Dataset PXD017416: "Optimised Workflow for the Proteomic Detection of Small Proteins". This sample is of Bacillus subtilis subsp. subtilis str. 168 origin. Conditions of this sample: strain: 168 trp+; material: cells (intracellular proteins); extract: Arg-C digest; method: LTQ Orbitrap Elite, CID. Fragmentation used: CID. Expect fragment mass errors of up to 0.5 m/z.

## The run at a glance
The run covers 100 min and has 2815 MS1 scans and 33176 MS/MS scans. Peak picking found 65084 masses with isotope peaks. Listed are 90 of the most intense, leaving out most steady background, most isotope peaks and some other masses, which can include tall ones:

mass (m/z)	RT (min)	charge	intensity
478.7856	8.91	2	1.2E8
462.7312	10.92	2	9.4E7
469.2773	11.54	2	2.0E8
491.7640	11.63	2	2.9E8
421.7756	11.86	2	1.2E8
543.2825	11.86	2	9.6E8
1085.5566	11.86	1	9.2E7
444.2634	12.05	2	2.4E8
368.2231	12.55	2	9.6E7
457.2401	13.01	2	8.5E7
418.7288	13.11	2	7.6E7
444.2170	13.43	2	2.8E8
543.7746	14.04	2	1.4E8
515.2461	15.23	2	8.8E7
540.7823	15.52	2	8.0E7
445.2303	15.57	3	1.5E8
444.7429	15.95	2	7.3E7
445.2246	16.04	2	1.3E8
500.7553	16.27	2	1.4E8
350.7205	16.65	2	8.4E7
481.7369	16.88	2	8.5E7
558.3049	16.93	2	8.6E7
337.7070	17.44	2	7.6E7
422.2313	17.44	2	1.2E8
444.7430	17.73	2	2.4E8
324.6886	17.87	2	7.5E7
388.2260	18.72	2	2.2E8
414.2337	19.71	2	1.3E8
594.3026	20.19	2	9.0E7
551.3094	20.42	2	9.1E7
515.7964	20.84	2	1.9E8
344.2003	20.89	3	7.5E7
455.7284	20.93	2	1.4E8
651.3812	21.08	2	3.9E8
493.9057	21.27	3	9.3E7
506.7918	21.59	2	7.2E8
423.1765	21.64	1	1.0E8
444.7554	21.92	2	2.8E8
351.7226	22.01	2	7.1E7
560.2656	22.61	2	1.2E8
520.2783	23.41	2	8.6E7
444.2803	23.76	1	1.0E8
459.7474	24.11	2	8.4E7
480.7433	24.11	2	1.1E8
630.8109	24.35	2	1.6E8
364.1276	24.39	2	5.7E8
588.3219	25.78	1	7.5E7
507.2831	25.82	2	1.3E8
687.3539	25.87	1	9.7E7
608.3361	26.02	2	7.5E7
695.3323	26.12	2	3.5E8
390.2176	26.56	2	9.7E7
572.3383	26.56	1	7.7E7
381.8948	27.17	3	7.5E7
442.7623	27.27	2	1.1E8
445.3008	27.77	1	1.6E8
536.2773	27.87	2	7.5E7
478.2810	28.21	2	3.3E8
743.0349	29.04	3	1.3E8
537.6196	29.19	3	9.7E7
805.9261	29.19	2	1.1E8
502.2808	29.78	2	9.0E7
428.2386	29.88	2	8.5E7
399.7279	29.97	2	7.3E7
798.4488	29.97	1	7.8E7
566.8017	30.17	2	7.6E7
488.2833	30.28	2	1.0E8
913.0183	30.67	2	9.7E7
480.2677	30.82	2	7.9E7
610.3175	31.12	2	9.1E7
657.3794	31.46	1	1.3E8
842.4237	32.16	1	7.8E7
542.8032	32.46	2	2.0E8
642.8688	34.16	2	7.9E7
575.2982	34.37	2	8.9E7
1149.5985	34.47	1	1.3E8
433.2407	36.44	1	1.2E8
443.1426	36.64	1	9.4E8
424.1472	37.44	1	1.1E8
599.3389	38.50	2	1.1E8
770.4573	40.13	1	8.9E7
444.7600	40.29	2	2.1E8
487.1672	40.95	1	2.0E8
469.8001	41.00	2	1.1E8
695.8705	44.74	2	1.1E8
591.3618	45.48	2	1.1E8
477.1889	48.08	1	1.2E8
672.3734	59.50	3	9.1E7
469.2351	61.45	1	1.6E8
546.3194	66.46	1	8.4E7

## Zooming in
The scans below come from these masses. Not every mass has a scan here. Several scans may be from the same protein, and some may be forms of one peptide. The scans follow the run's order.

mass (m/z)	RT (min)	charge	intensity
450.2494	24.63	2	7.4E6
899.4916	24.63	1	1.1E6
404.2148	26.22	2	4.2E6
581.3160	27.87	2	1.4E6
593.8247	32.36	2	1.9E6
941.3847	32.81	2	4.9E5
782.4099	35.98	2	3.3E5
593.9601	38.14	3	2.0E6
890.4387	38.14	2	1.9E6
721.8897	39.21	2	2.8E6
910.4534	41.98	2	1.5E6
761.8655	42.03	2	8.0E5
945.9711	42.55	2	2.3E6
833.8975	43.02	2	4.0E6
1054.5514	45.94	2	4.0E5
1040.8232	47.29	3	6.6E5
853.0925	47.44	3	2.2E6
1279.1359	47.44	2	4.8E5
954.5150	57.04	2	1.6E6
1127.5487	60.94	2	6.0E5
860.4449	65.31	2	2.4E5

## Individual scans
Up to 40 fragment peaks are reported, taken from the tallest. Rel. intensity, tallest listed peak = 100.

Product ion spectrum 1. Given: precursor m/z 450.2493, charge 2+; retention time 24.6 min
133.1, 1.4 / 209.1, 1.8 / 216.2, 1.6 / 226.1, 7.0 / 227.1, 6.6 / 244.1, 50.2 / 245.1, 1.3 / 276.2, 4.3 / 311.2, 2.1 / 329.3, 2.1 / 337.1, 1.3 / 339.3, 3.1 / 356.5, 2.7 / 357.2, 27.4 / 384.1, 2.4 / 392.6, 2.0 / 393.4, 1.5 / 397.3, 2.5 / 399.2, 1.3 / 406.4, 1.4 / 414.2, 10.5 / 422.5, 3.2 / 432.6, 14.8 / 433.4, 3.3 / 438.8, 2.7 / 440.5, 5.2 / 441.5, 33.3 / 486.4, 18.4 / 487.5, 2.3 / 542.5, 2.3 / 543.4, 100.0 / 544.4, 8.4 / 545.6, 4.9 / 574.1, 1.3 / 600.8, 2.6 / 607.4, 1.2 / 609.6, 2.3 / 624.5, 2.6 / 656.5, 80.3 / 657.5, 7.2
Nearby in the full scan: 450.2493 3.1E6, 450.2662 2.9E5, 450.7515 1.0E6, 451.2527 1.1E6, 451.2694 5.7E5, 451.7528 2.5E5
Peptide call: DQIGPITR, almost certain
Peak assignments:
a2: 216.2
b2-H2O: 226.1
b2: 244.1
y2: 276.2
b3-H2O: 339.3
b3: 357.2
b4-NH3: 397.3
b4: 414.2
p-H2O++: 441.5
y4: 486.4
y4 iso1: 487.5
y5: 543.4
y5 iso1: 544.4
b6: 624.5
y6: 656.5
y6 iso1: 657.5

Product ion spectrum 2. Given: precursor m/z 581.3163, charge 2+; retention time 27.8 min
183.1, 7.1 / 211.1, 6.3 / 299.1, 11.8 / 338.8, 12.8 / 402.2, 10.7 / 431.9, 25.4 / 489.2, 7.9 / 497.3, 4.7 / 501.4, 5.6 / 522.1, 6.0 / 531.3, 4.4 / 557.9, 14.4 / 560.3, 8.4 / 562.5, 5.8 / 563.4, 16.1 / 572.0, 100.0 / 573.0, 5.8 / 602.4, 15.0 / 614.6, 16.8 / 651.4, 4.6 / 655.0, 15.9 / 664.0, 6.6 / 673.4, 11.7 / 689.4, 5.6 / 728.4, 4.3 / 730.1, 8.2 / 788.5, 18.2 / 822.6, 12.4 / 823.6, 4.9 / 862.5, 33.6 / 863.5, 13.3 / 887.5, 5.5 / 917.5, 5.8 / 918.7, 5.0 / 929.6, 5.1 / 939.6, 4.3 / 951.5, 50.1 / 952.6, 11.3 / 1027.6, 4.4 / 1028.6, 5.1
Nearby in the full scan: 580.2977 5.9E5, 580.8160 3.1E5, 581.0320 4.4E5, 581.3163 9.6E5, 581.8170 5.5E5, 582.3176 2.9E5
Peptide call: PIYDATVVQR, almost certain
Peak assignments:
a2: 183.1
b2: 211.1
y3: 402.2
b4: 489.2
y4: 501.4
b5: 560.3
p-H2O++: 572.0
y5: 602.4
y6: 673.4
y7: 788.5
y8: 951.5
y8 iso1: 952.6

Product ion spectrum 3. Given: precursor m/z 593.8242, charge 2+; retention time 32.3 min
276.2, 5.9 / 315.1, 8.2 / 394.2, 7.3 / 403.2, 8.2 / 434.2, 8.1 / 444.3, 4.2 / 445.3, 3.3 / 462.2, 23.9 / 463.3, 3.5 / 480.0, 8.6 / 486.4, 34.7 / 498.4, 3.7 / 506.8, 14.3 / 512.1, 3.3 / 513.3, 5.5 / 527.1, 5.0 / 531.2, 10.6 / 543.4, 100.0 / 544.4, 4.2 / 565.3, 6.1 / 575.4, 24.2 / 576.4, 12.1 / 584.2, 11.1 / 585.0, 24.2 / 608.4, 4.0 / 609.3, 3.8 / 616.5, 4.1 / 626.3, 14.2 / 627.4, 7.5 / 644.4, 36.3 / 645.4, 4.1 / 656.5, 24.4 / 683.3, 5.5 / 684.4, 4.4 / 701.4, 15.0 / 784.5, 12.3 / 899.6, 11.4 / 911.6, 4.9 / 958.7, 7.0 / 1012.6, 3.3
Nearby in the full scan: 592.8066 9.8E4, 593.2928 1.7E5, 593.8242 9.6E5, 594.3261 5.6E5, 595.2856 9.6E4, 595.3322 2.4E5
Against scan 1, this peptide measures about 287.15 Da heavier. The peaks in common include scan 1's y2, y4, y5 and y6. Moved by the same mass: scan 1's b2 to 531.2 (b5 here), b3 to 644.4 (b6 here), b4 to 701.4 (b7 here), b6 to 911.6 (b9 here).
Peptide call: SSLDQIGPITR, almost certain
Peak assignments:
y2: 276.2
b4: 403.2
y4: 486.4
y9++: 506.8
b5-H2O: 513.3
b5: 531.2
y5: 543.4
y5 iso1: 544.4
p-H2O++: 585.0
b6-H2O: 626.3
b6: 644.4
b6 iso1: 645.4
y6: 656.5
b7: 701.4
y7: 784.5
y8: 899.6
b9: 911.6

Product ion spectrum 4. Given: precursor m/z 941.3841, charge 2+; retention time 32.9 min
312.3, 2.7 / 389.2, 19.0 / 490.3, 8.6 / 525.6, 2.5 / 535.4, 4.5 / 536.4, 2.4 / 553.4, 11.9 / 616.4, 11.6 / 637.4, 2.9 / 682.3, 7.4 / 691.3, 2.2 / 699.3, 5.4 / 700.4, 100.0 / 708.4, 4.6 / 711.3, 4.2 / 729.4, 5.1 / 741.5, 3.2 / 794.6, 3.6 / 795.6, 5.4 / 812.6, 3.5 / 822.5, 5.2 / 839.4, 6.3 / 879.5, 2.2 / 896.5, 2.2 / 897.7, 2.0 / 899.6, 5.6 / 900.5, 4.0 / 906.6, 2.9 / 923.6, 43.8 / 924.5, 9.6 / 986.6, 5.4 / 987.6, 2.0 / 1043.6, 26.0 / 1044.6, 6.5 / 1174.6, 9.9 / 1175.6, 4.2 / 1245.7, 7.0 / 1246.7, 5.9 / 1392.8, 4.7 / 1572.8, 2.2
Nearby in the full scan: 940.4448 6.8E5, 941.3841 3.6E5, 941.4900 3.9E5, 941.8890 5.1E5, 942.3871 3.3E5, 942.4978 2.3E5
Peptide call: NMDEFAMGSSTENSAYK, almost certain
Peak assignments:
b4: 490.3
b5: 637.4
b6-NH3: 691.3
b6: 708.4
y6: 711.3
y7-H2O: 794.6
y7: 812.6
b7-NH3: 822.5
b7: 839.4
b8-NH3: 879.5
b8: 896.5
y8: 899.6
y8 iso1: 900.5
y9: 986.6
y9 iso1: 987.6
y10: 1043.6
y10 iso1: 1044.6
y11: 1174.6
y11 iso1: 1175.6
y12: 1245.7
y12 iso1: 1246.7
y13: 1392.8
b15: 1572.8

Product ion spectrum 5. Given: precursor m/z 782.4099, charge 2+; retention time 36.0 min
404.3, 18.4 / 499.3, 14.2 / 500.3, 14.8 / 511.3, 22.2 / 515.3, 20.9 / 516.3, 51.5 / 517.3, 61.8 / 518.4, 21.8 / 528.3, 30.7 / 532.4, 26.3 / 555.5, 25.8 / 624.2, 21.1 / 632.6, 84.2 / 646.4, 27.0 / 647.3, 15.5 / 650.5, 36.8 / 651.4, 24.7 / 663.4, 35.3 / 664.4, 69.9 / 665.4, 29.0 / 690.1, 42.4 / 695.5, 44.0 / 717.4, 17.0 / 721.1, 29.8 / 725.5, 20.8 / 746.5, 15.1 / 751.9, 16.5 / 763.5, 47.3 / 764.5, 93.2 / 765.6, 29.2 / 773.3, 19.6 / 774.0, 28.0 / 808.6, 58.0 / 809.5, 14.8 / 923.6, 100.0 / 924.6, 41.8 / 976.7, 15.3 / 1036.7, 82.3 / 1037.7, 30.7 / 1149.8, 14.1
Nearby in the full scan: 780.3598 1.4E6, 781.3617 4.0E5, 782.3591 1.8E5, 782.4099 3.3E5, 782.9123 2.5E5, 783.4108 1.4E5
Peptide call: NADNLIDLYKQTR, almost certain
Peak assignments:
y3: 404.3
a5: 500.3
b5-NH3: 511.3
y4-NH3: 515.3
b5: 528.3
y4: 532.4
y10++: 632.6
y11++: 690.1
y5: 695.5
y12++: 725.5
y6: 808.6
y6 iso1: 809.5
y7: 923.6
y7 iso1: 924.6
y8: 1036.7
y8 iso1: 1037.7
y9: 1149.8

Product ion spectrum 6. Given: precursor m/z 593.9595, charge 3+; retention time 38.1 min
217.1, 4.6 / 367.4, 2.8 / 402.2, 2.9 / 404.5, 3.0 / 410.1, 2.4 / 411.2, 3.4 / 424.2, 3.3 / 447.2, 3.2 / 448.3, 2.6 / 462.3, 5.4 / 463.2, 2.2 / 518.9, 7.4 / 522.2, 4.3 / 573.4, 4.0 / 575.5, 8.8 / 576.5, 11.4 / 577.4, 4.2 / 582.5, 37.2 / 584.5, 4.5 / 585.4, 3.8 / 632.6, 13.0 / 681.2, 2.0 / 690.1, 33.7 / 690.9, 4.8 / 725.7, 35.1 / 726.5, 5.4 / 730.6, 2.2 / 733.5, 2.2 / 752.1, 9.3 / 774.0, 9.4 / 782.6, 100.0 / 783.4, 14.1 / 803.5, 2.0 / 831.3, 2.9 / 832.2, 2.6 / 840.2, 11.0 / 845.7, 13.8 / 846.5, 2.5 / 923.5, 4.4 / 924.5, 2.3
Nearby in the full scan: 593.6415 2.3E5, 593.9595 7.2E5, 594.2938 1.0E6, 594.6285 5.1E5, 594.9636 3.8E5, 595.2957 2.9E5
Relative to scan 5, the neutral mass is about 216.05 Da heavier. The peaks in common include that scan's y7, y10++, y11++ and y12++.
Peptide call: TDNADNLIDLYKQTR, highly likely
Peak assignments:
b2: 217.1
b4: 402.2
y7++: 462.3
y8++: 518.9
y9++: 575.5
y10++: 632.6
y11++: 690.1
y12++: 725.7
y13++: 782.6
b14++: 803.5
y14++: 840.2
y7: 923.5
y7 iso1: 924.5

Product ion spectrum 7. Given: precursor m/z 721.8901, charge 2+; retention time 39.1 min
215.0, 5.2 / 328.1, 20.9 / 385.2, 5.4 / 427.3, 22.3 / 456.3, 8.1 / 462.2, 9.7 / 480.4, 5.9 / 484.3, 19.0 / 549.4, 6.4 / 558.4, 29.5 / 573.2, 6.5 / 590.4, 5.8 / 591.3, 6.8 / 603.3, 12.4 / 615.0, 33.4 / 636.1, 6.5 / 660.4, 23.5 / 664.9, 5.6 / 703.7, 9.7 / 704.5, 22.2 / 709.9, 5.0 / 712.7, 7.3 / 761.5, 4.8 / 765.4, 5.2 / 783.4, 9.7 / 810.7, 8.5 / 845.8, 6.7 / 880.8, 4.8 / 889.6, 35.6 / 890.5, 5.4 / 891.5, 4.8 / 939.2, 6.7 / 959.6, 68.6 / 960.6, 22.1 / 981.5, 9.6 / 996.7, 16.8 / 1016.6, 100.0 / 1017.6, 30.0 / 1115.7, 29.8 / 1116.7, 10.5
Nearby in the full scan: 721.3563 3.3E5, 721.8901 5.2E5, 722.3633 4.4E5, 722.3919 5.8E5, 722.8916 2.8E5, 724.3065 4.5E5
Peptide call: DVIVGPTTPTPAFK, almost certain
Peak assignments:
b2: 215.0
b3: 328.1
b4: 427.3
a5: 456.3
y4: 462.2
y9++: 480.4
b5: 484.3
y11-H2O++: 549.4
y11++: 558.4
y12++: 615.0
y6: 660.4
y7: 761.5
b8-H2O: 765.4
b8: 783.4
y9: 959.6
y9 iso1: 960.6
b10: 981.5
y10: 1016.6
y10 iso1: 1017.6
y11: 1115.7
y11 iso1: 1116.7

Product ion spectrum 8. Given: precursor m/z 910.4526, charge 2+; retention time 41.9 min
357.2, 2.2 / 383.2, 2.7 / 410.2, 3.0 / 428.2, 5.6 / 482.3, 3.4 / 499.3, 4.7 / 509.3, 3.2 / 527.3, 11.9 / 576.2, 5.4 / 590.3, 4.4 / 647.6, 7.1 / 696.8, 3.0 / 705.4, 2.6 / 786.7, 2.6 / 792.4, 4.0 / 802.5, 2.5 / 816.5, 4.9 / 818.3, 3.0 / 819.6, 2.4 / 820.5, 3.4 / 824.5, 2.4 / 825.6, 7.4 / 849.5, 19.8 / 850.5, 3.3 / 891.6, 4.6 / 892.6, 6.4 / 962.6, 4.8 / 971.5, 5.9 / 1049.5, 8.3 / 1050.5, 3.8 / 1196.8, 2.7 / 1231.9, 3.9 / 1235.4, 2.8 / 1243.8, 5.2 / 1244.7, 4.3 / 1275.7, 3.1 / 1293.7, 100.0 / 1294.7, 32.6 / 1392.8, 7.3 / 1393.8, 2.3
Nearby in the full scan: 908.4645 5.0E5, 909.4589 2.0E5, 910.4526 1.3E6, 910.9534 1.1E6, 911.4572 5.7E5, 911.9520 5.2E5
Peptide call: VAAGEVPFSLGSDTGGSIR, highly likely
Peak assignments:
y3-H2O: 357.2
b5-H2O: 410.2
b5: 428.2
a6: 499.3
b6-H2O: 509.3
b6: 527.3
y6: 590.3
y13++: 647.6
y14++: 696.8
y7: 705.4
y8: 792.4
y17-H2O++: 816.5
y17++: 825.6
y9: 849.5
y9 iso1: 850.5
y10: 962.6
b10: 971.5
y11: 1049.5
y11 iso1: 1050.5
y12: 1196.8
y13-H2O: 1275.7
y13: 1293.7
y13 iso1: 1294.7
y14: 1392.8
y14 iso1: 1393.8

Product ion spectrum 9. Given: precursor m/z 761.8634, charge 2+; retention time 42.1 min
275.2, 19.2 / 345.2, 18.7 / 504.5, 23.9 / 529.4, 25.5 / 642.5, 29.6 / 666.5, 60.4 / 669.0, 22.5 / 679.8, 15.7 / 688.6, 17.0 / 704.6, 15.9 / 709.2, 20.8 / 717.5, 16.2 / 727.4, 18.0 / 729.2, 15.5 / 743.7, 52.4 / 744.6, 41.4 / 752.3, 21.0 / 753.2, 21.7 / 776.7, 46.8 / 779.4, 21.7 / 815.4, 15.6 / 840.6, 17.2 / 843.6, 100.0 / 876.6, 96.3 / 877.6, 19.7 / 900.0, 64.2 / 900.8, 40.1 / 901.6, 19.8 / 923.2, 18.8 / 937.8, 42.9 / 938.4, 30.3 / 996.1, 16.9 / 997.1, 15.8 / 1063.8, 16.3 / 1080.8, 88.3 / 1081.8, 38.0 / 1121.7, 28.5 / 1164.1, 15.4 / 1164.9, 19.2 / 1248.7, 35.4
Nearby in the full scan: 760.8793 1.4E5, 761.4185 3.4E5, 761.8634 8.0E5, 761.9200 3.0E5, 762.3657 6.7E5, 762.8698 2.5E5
Peptide call: TDNADNLIDLYKQ, about even
Peak assignments:
y2: 275.2
y5: 666.5
b7-NH3: 727.4
p-H2O++: 753.2
y6: 779.4
b8-NH3: 840.6
y9: 1121.7
b11: 1248.7

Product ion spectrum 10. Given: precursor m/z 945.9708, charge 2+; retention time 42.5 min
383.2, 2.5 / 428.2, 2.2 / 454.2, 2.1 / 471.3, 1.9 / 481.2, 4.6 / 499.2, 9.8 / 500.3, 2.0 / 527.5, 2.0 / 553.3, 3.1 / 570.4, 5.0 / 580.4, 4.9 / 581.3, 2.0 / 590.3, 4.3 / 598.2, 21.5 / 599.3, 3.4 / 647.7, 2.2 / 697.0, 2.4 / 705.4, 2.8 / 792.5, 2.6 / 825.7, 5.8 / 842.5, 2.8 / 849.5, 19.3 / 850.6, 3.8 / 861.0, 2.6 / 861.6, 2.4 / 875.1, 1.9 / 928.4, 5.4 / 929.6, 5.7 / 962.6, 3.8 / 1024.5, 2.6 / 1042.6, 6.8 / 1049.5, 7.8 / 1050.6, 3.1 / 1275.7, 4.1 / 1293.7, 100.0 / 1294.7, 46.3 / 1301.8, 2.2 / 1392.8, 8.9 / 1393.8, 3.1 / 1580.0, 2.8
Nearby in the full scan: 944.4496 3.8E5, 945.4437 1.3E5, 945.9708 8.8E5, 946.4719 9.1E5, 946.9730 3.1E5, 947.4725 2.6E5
Against scan 8, the neutral mass is about 71.04 Da heavier. Shared peaks include scan 8's y8, y9, y10, y11, y13, y14, y14++ and y17++. Moved by the same mass: that scan's b5 to 499.2 (b6 here), b6 to 598.2 (b7 here), b10 to 1042.6 (b11 here).
Peptide call: AVAAGEVPFSLGSDTGGSIR, highly likely
Peak assignments:
b6-H2O: 481.2
b6: 499.2
b6 iso1: 500.3
a7: 570.4
b7-H2O: 580.4
b7-H2O iso1: 581.3
y6: 590.3
b7: 598.2
b7 iso1: 599.3
y14++: 697.0
y7: 705.4
y8: 792.5
y17++: 825.7
b9: 842.5
y9: 849.5
y9 iso1: 850.6
y18++: 861.0
b10: 929.6
y10: 962.6
b11-H2O: 1024.5
b11: 1042.6
y11: 1049.5
y11 iso1: 1050.6
y13-H2O: 1275.7
y13: 1293.7
y13 iso1: 1294.7
b14: 1301.8
y14: 1392.8
y14 iso1: 1393.8

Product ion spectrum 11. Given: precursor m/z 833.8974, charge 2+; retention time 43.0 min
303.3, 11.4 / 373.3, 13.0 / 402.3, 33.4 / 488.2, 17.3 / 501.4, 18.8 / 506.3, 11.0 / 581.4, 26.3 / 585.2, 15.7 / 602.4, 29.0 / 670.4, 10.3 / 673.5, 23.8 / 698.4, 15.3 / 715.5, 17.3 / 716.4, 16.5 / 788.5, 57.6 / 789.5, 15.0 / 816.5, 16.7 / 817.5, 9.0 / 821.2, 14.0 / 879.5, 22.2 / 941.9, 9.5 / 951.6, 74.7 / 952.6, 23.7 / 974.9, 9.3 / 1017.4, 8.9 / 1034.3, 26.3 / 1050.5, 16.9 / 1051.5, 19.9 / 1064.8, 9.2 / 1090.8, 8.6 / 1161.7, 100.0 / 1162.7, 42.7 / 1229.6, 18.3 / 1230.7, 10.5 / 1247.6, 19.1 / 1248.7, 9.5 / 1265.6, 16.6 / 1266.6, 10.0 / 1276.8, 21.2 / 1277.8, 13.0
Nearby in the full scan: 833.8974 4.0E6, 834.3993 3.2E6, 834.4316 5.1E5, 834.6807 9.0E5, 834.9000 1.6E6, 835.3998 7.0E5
Compared with scan 2, this peptide measures about 505.16 Da heavier. Shared peaks include that scan's y3, y4, y5, y6, y7 and y8. Moved by the same mass: scan 2's b2 to 716.4 (b6 here).
Peptide call: ENFDPIYDATVVQR, highly likely
Peak assignments:
y2: 303.3
b3-H2O: 373.3
y3: 402.3
b4-H2O: 488.2
y4: 501.4
b4: 506.3
y10++: 581.4
y5: 602.4
y6: 673.5
b6-H2O: 698.4
b6: 716.4
y7: 788.5
y7 iso1: 789.5
b7: 879.5
y8: 951.6
y8 iso1: 952.6
y10: 1161.7
y10 iso1: 1162.7
b11-H2O: 1247.6
b11-H2O iso1: 1248.7
b11: 1265.6
b11 iso1: 1266.6
y11: 1276.8
y11 iso1: 1277.8

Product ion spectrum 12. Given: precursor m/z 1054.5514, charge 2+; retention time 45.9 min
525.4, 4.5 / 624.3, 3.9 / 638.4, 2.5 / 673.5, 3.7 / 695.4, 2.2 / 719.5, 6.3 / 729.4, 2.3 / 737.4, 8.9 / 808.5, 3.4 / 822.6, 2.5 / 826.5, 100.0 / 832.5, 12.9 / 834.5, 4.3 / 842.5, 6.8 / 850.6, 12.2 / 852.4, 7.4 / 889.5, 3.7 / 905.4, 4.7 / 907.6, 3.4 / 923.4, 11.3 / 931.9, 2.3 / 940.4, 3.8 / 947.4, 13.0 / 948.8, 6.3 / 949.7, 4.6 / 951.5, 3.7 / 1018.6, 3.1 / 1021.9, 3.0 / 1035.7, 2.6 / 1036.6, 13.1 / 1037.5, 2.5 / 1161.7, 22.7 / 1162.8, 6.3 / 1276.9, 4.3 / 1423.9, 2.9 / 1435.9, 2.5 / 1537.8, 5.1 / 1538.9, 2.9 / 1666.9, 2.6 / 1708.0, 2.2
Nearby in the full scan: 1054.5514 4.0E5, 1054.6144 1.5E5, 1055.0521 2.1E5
Compared with scan 11, the neutral mass is about 441.31 Da heavier. The peaks in common include scan 11's y6, y8, y10 and y11. Shifted by that mass: scan 11's b4 to 947.4 (b8 here).
Peptide call: SKILENFDPIYDATVVQR, highly likely
Peak assignments:
y6: 673.5
b7: 832.5
b8: 947.4
y8: 951.5
y10: 1161.7
y10 iso1: 1162.8
y11: 1276.9
y12: 1423.9
b12: 1435.9
y13: 1537.8
y13 iso1: 1538.9
y14: 1666.9

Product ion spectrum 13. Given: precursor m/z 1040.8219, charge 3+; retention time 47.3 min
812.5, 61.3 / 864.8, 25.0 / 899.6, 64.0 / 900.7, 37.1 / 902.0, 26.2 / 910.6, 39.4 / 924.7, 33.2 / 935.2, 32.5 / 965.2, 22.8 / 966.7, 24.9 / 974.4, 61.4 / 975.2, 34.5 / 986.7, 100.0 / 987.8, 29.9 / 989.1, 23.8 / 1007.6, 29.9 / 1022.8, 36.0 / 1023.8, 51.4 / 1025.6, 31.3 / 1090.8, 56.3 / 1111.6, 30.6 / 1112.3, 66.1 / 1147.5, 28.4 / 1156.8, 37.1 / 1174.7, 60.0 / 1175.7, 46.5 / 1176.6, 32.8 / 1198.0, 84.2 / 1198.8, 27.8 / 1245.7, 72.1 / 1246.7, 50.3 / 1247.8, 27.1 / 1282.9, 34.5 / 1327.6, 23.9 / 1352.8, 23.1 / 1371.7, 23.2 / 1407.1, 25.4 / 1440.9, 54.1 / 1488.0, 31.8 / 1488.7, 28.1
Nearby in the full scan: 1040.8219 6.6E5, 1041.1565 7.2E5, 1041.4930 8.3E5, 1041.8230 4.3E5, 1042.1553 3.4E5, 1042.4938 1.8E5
Relative to scan 4, this peptide measures about 1238.69 Da heavier. The peaks in common include that scan's y7, y8, y9, y11 and y12.
Peptide call: LQDAEAVTIGKLNMDEFAMGSSTENSAYK, highly likely
Peak assignments:
y7: 812.5
y8: 899.6
y8 iso1: 900.7
b18-H2O++: 965.2
b18++: 974.4
y9: 986.7
y9 iso1: 987.8
y18-H2O++: 989.1
y20++: 1090.8
b21++: 1111.6
y21++: 1147.5
y11: 1174.7
y11 iso1: 1175.7
y22++: 1198.0
y12: 1245.7
y12 iso1: 1246.7
y24++: 1282.9
b25++: 1327.6
b28++: 1488.0

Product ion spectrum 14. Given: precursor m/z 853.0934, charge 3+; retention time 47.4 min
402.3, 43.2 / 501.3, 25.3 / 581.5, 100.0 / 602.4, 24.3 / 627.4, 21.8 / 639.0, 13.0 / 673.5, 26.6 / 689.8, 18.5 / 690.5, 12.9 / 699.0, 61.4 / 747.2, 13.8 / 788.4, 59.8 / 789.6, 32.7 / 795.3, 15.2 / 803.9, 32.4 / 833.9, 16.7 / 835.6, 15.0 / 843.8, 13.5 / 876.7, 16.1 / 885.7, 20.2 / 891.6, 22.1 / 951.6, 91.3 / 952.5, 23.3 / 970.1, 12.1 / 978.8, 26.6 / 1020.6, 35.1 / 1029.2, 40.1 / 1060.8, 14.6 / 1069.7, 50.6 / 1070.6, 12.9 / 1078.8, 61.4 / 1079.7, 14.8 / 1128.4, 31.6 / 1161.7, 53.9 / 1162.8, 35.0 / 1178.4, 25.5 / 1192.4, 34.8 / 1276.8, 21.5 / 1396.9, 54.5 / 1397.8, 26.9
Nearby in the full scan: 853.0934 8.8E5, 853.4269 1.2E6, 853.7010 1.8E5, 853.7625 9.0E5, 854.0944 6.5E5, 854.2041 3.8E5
Against scan 12, the neutral mass is about 449.17 Da heavier. Recurring here: scan 12's y6, y8, y10 and y11.
Peptide call: TTC(cam)SSKILENFDPIYDATVVQR, almost certain
Peak assignments:
y3: 402.3
y4: 501.3
y10++: 581.5
y5: 602.4
y11++: 639.0
y6: 673.5
b12++: 699.0
b13++: 747.2
y7: 788.4
y7 iso1: 789.6
b14++: 803.9
y14++: 833.9
b15-H2O++: 876.7
b15++: 885.7
b8: 891.6
y8: 951.6
y8 iso1: 952.5
b17++: 978.8
b9: 1020.6
b18++: 1029.2
b19-H2O++: 1069.7
b19++: 1078.8
b20++: 1128.4
y10: 1161.7
y10 iso1: 1162.8
y20++: 1178.4
b21++: 1192.4
y11: 1276.8

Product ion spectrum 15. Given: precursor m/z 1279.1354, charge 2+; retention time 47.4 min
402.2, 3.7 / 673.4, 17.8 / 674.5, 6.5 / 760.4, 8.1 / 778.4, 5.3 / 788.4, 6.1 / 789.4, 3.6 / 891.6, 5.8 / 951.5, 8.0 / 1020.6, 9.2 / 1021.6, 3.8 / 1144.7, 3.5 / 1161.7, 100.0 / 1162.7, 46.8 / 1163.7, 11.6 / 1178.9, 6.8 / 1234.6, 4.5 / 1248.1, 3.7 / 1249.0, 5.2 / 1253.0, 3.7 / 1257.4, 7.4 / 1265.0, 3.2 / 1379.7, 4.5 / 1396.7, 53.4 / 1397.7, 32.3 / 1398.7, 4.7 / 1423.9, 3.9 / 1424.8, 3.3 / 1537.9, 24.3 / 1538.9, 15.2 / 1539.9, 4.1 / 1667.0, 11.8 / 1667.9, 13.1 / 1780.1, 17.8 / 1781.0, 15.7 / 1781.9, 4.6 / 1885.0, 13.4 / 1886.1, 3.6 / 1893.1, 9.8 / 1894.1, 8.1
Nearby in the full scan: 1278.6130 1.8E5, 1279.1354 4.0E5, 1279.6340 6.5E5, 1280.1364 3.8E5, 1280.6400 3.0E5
The same neutral mass as scan 14, at another charge and at about the same time. The peaks in common include that scan's b8, b9, y3, y6, y7, y8 and y10.
Peptide call: TTC(cam)SSKILENFDPIYDATVVQR, highly likely
Peak assignments:
y3: 402.2
y6: 673.4
y6 iso1: 674.5
b7-H2O: 760.4
b7: 778.4
y7: 788.4
y7 iso1: 789.4
b8: 891.6
y8: 951.5
b9: 1020.6
b9 iso1: 1021.6
y10-NH3: 1144.7
y10: 1161.7
y10 iso1: 1162.7
b12-NH3: 1379.7
b12: 1396.7
b12 iso1: 1397.7
y12: 1423.9
y12 iso1: 1424.8
y13: 1537.9
y13 iso1: 1538.9
y14: 1667.0
y14 iso1: 1667.9
y15: 1780.1
y15 iso1: 1781.0
b16: 1885.0
b16 iso1: 1886.1
y16: 1893.1
y16 iso1: 1894.1

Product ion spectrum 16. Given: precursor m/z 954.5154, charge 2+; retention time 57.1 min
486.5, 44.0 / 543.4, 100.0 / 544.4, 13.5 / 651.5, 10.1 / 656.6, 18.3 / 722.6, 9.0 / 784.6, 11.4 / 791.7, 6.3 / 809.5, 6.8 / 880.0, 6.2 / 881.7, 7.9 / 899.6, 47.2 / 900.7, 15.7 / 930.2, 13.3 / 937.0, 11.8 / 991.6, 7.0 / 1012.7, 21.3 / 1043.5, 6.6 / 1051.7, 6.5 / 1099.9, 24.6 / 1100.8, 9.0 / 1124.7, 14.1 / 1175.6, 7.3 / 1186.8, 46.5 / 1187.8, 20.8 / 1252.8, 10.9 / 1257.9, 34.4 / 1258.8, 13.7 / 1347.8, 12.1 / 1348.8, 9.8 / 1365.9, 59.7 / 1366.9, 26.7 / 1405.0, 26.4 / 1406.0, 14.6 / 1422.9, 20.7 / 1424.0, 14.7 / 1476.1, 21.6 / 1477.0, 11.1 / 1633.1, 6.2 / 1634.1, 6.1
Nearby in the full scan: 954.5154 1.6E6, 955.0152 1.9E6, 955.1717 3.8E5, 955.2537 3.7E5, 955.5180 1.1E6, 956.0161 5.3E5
Compared with scan 3, this peptide measures about 721.38 Da heavier. Recurring here: that scan's y4, y5, y6, y7 and y8. Moved by the same mass: that scan's b4 to 1124.7 (b11 here), b5 to 1252.8 (b12 here), b6 to 1365.9 (b13 here), b7 to 1422.9 (b14 here), b9 to 1633.1 (b16 here).
Peptide call: YGLVAFASSLDQIGPITR, almost certain
Peak assignments:
y4: 486.5
y5: 543.4
y5 iso1: 544.4
b6: 651.5
y6: 656.6
b7: 722.6
y7: 784.6
b8-H2O: 791.7
b8: 809.5
y8-H2O: 881.7
y8: 899.6
y8 iso1: 900.7
b10-H2O: 991.6
y9: 1012.7
y10: 1099.9
y10 iso1: 1100.8
b11: 1124.7
y11: 1186.8
y11 iso1: 1187.8
b12: 1252.8
y12: 1257.9
y12 iso1: 1258.8
b13-H2O: 1347.8
b13: 1365.9
b13 iso1: 1366.9
y13: 1405.0
y13 iso1: 1406.0
b14: 1422.9
b14 iso1: 1424.0
y14: 1476.1
y14 iso1: 1477.0
b16: 1633.1
b16 iso1: 1634.1

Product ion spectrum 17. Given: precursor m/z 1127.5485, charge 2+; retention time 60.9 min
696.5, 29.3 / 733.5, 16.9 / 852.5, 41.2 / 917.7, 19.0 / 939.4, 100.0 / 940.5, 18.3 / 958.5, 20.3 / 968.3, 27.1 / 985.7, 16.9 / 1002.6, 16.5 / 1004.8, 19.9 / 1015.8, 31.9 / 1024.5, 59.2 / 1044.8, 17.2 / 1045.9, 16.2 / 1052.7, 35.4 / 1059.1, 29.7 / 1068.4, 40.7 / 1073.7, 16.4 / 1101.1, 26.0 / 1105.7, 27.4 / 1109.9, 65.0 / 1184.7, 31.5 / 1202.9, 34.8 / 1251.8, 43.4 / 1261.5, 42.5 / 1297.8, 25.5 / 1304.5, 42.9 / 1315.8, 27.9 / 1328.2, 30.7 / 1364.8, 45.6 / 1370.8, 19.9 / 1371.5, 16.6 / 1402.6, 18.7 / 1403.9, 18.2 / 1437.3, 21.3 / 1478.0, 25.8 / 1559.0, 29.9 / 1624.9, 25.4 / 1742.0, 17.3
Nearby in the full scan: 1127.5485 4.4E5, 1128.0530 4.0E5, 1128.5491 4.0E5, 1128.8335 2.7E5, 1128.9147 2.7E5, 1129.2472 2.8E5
Peptide call: TVEDNAFLLQAISGVDKMDST, almost certain
Peak assignments:
y6: 696.5
y8: 852.5
y9: 939.4
y9 iso1: 940.5
b9-H2O: 985.7
y10: 1052.7
b20++ or y20-H2O++: 1068.4
y11-H2O: 1105.7
b11-H2O: 1184.7
b11: 1202.9
y12: 1251.8
b12-H2O: 1297.8
b12: 1315.8
y13: 1364.8
y14: 1478.0
b15: 1559.0
y15: 1624.9

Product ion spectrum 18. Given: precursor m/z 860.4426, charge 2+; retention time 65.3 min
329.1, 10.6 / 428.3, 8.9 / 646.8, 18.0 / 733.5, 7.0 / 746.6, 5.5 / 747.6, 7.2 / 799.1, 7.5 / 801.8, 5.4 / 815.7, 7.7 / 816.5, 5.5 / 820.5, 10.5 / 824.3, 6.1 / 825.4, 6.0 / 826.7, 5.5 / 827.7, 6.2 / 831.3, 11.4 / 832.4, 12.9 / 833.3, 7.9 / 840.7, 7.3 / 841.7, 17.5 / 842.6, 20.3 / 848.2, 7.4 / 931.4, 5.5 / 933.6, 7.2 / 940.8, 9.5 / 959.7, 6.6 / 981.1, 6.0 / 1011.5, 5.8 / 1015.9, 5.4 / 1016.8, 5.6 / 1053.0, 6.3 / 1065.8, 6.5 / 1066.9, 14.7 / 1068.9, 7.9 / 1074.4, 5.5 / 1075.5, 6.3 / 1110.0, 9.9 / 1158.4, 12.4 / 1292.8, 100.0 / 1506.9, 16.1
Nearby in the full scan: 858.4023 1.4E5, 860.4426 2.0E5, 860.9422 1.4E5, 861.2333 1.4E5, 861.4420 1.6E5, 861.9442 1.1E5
Peptide call: NVDVPDFLSSLTGDIK, highly likely
Peak assignments:
b3: 329.1
b4: 428.3
y12++: 646.8
y7: 733.5
y8: 820.5
y9: 933.6
b10: 1074.4
y12: 1292.8
y14: 1506.9

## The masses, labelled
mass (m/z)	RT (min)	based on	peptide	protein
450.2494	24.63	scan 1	DQIGPITR	gatA
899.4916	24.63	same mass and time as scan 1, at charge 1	DQIGPITR	gatA
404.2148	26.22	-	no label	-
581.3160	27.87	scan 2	PIYDATVVQR	gatA
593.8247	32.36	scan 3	SSLDQIGPITR	gatA
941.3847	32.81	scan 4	NMDEFAMGSSTENSAYK	gatA
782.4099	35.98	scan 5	NADNLIDLYKQTR	gatA
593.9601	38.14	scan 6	TDNADNLIDLYKQTR	gatA
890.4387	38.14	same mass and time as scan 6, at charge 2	TDNADNLIDLYKQTR	gatA
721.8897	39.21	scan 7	DVIVGPTTPTPAFK	gatA
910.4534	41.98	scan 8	VAAGEVPFSLGSDTGGSIR	gatA
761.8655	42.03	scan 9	TDNADNLIDLYKQ (only a guess)	gatA, if the peptide is right
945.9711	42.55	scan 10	AVAAGEVPFSLGSDTGGSIR	gatA
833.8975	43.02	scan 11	ENFDPIYDATVVQR	gatA
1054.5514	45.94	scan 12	SKILENFDPIYDATVVQR	gatA
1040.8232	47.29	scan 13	LQDAEAVTIGKLNMDEFAMGSSTENSAYK	gatA
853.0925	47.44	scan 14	TTC(cam)SSKILENFDPIYDATVVQR	gatA
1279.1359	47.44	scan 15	TTC(cam)SSKILENFDPIYDATVVQR	gatA
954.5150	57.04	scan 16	YGLVAFASSLDQIGPITR	gatA
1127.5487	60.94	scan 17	TVEDNAFLLQAISGVDKMDST	gatA
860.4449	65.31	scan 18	NVDVPDFLSSLTGDIK	gatA

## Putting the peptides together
- Scans 1, 2, 3, 4, 5, 6, 7, 8, 10, 11, 12, 13, 14, 15, 16, 17 and 18: 16 peptides of Glutamyl-tRNA(Gln) amidotransferase subunit A (gatA, O06491). These scans cover residues 89-139, 161-180, 201-239, 242-257, 333-347 and 397-410 of its 485 residues. Scan 9 may belong here too.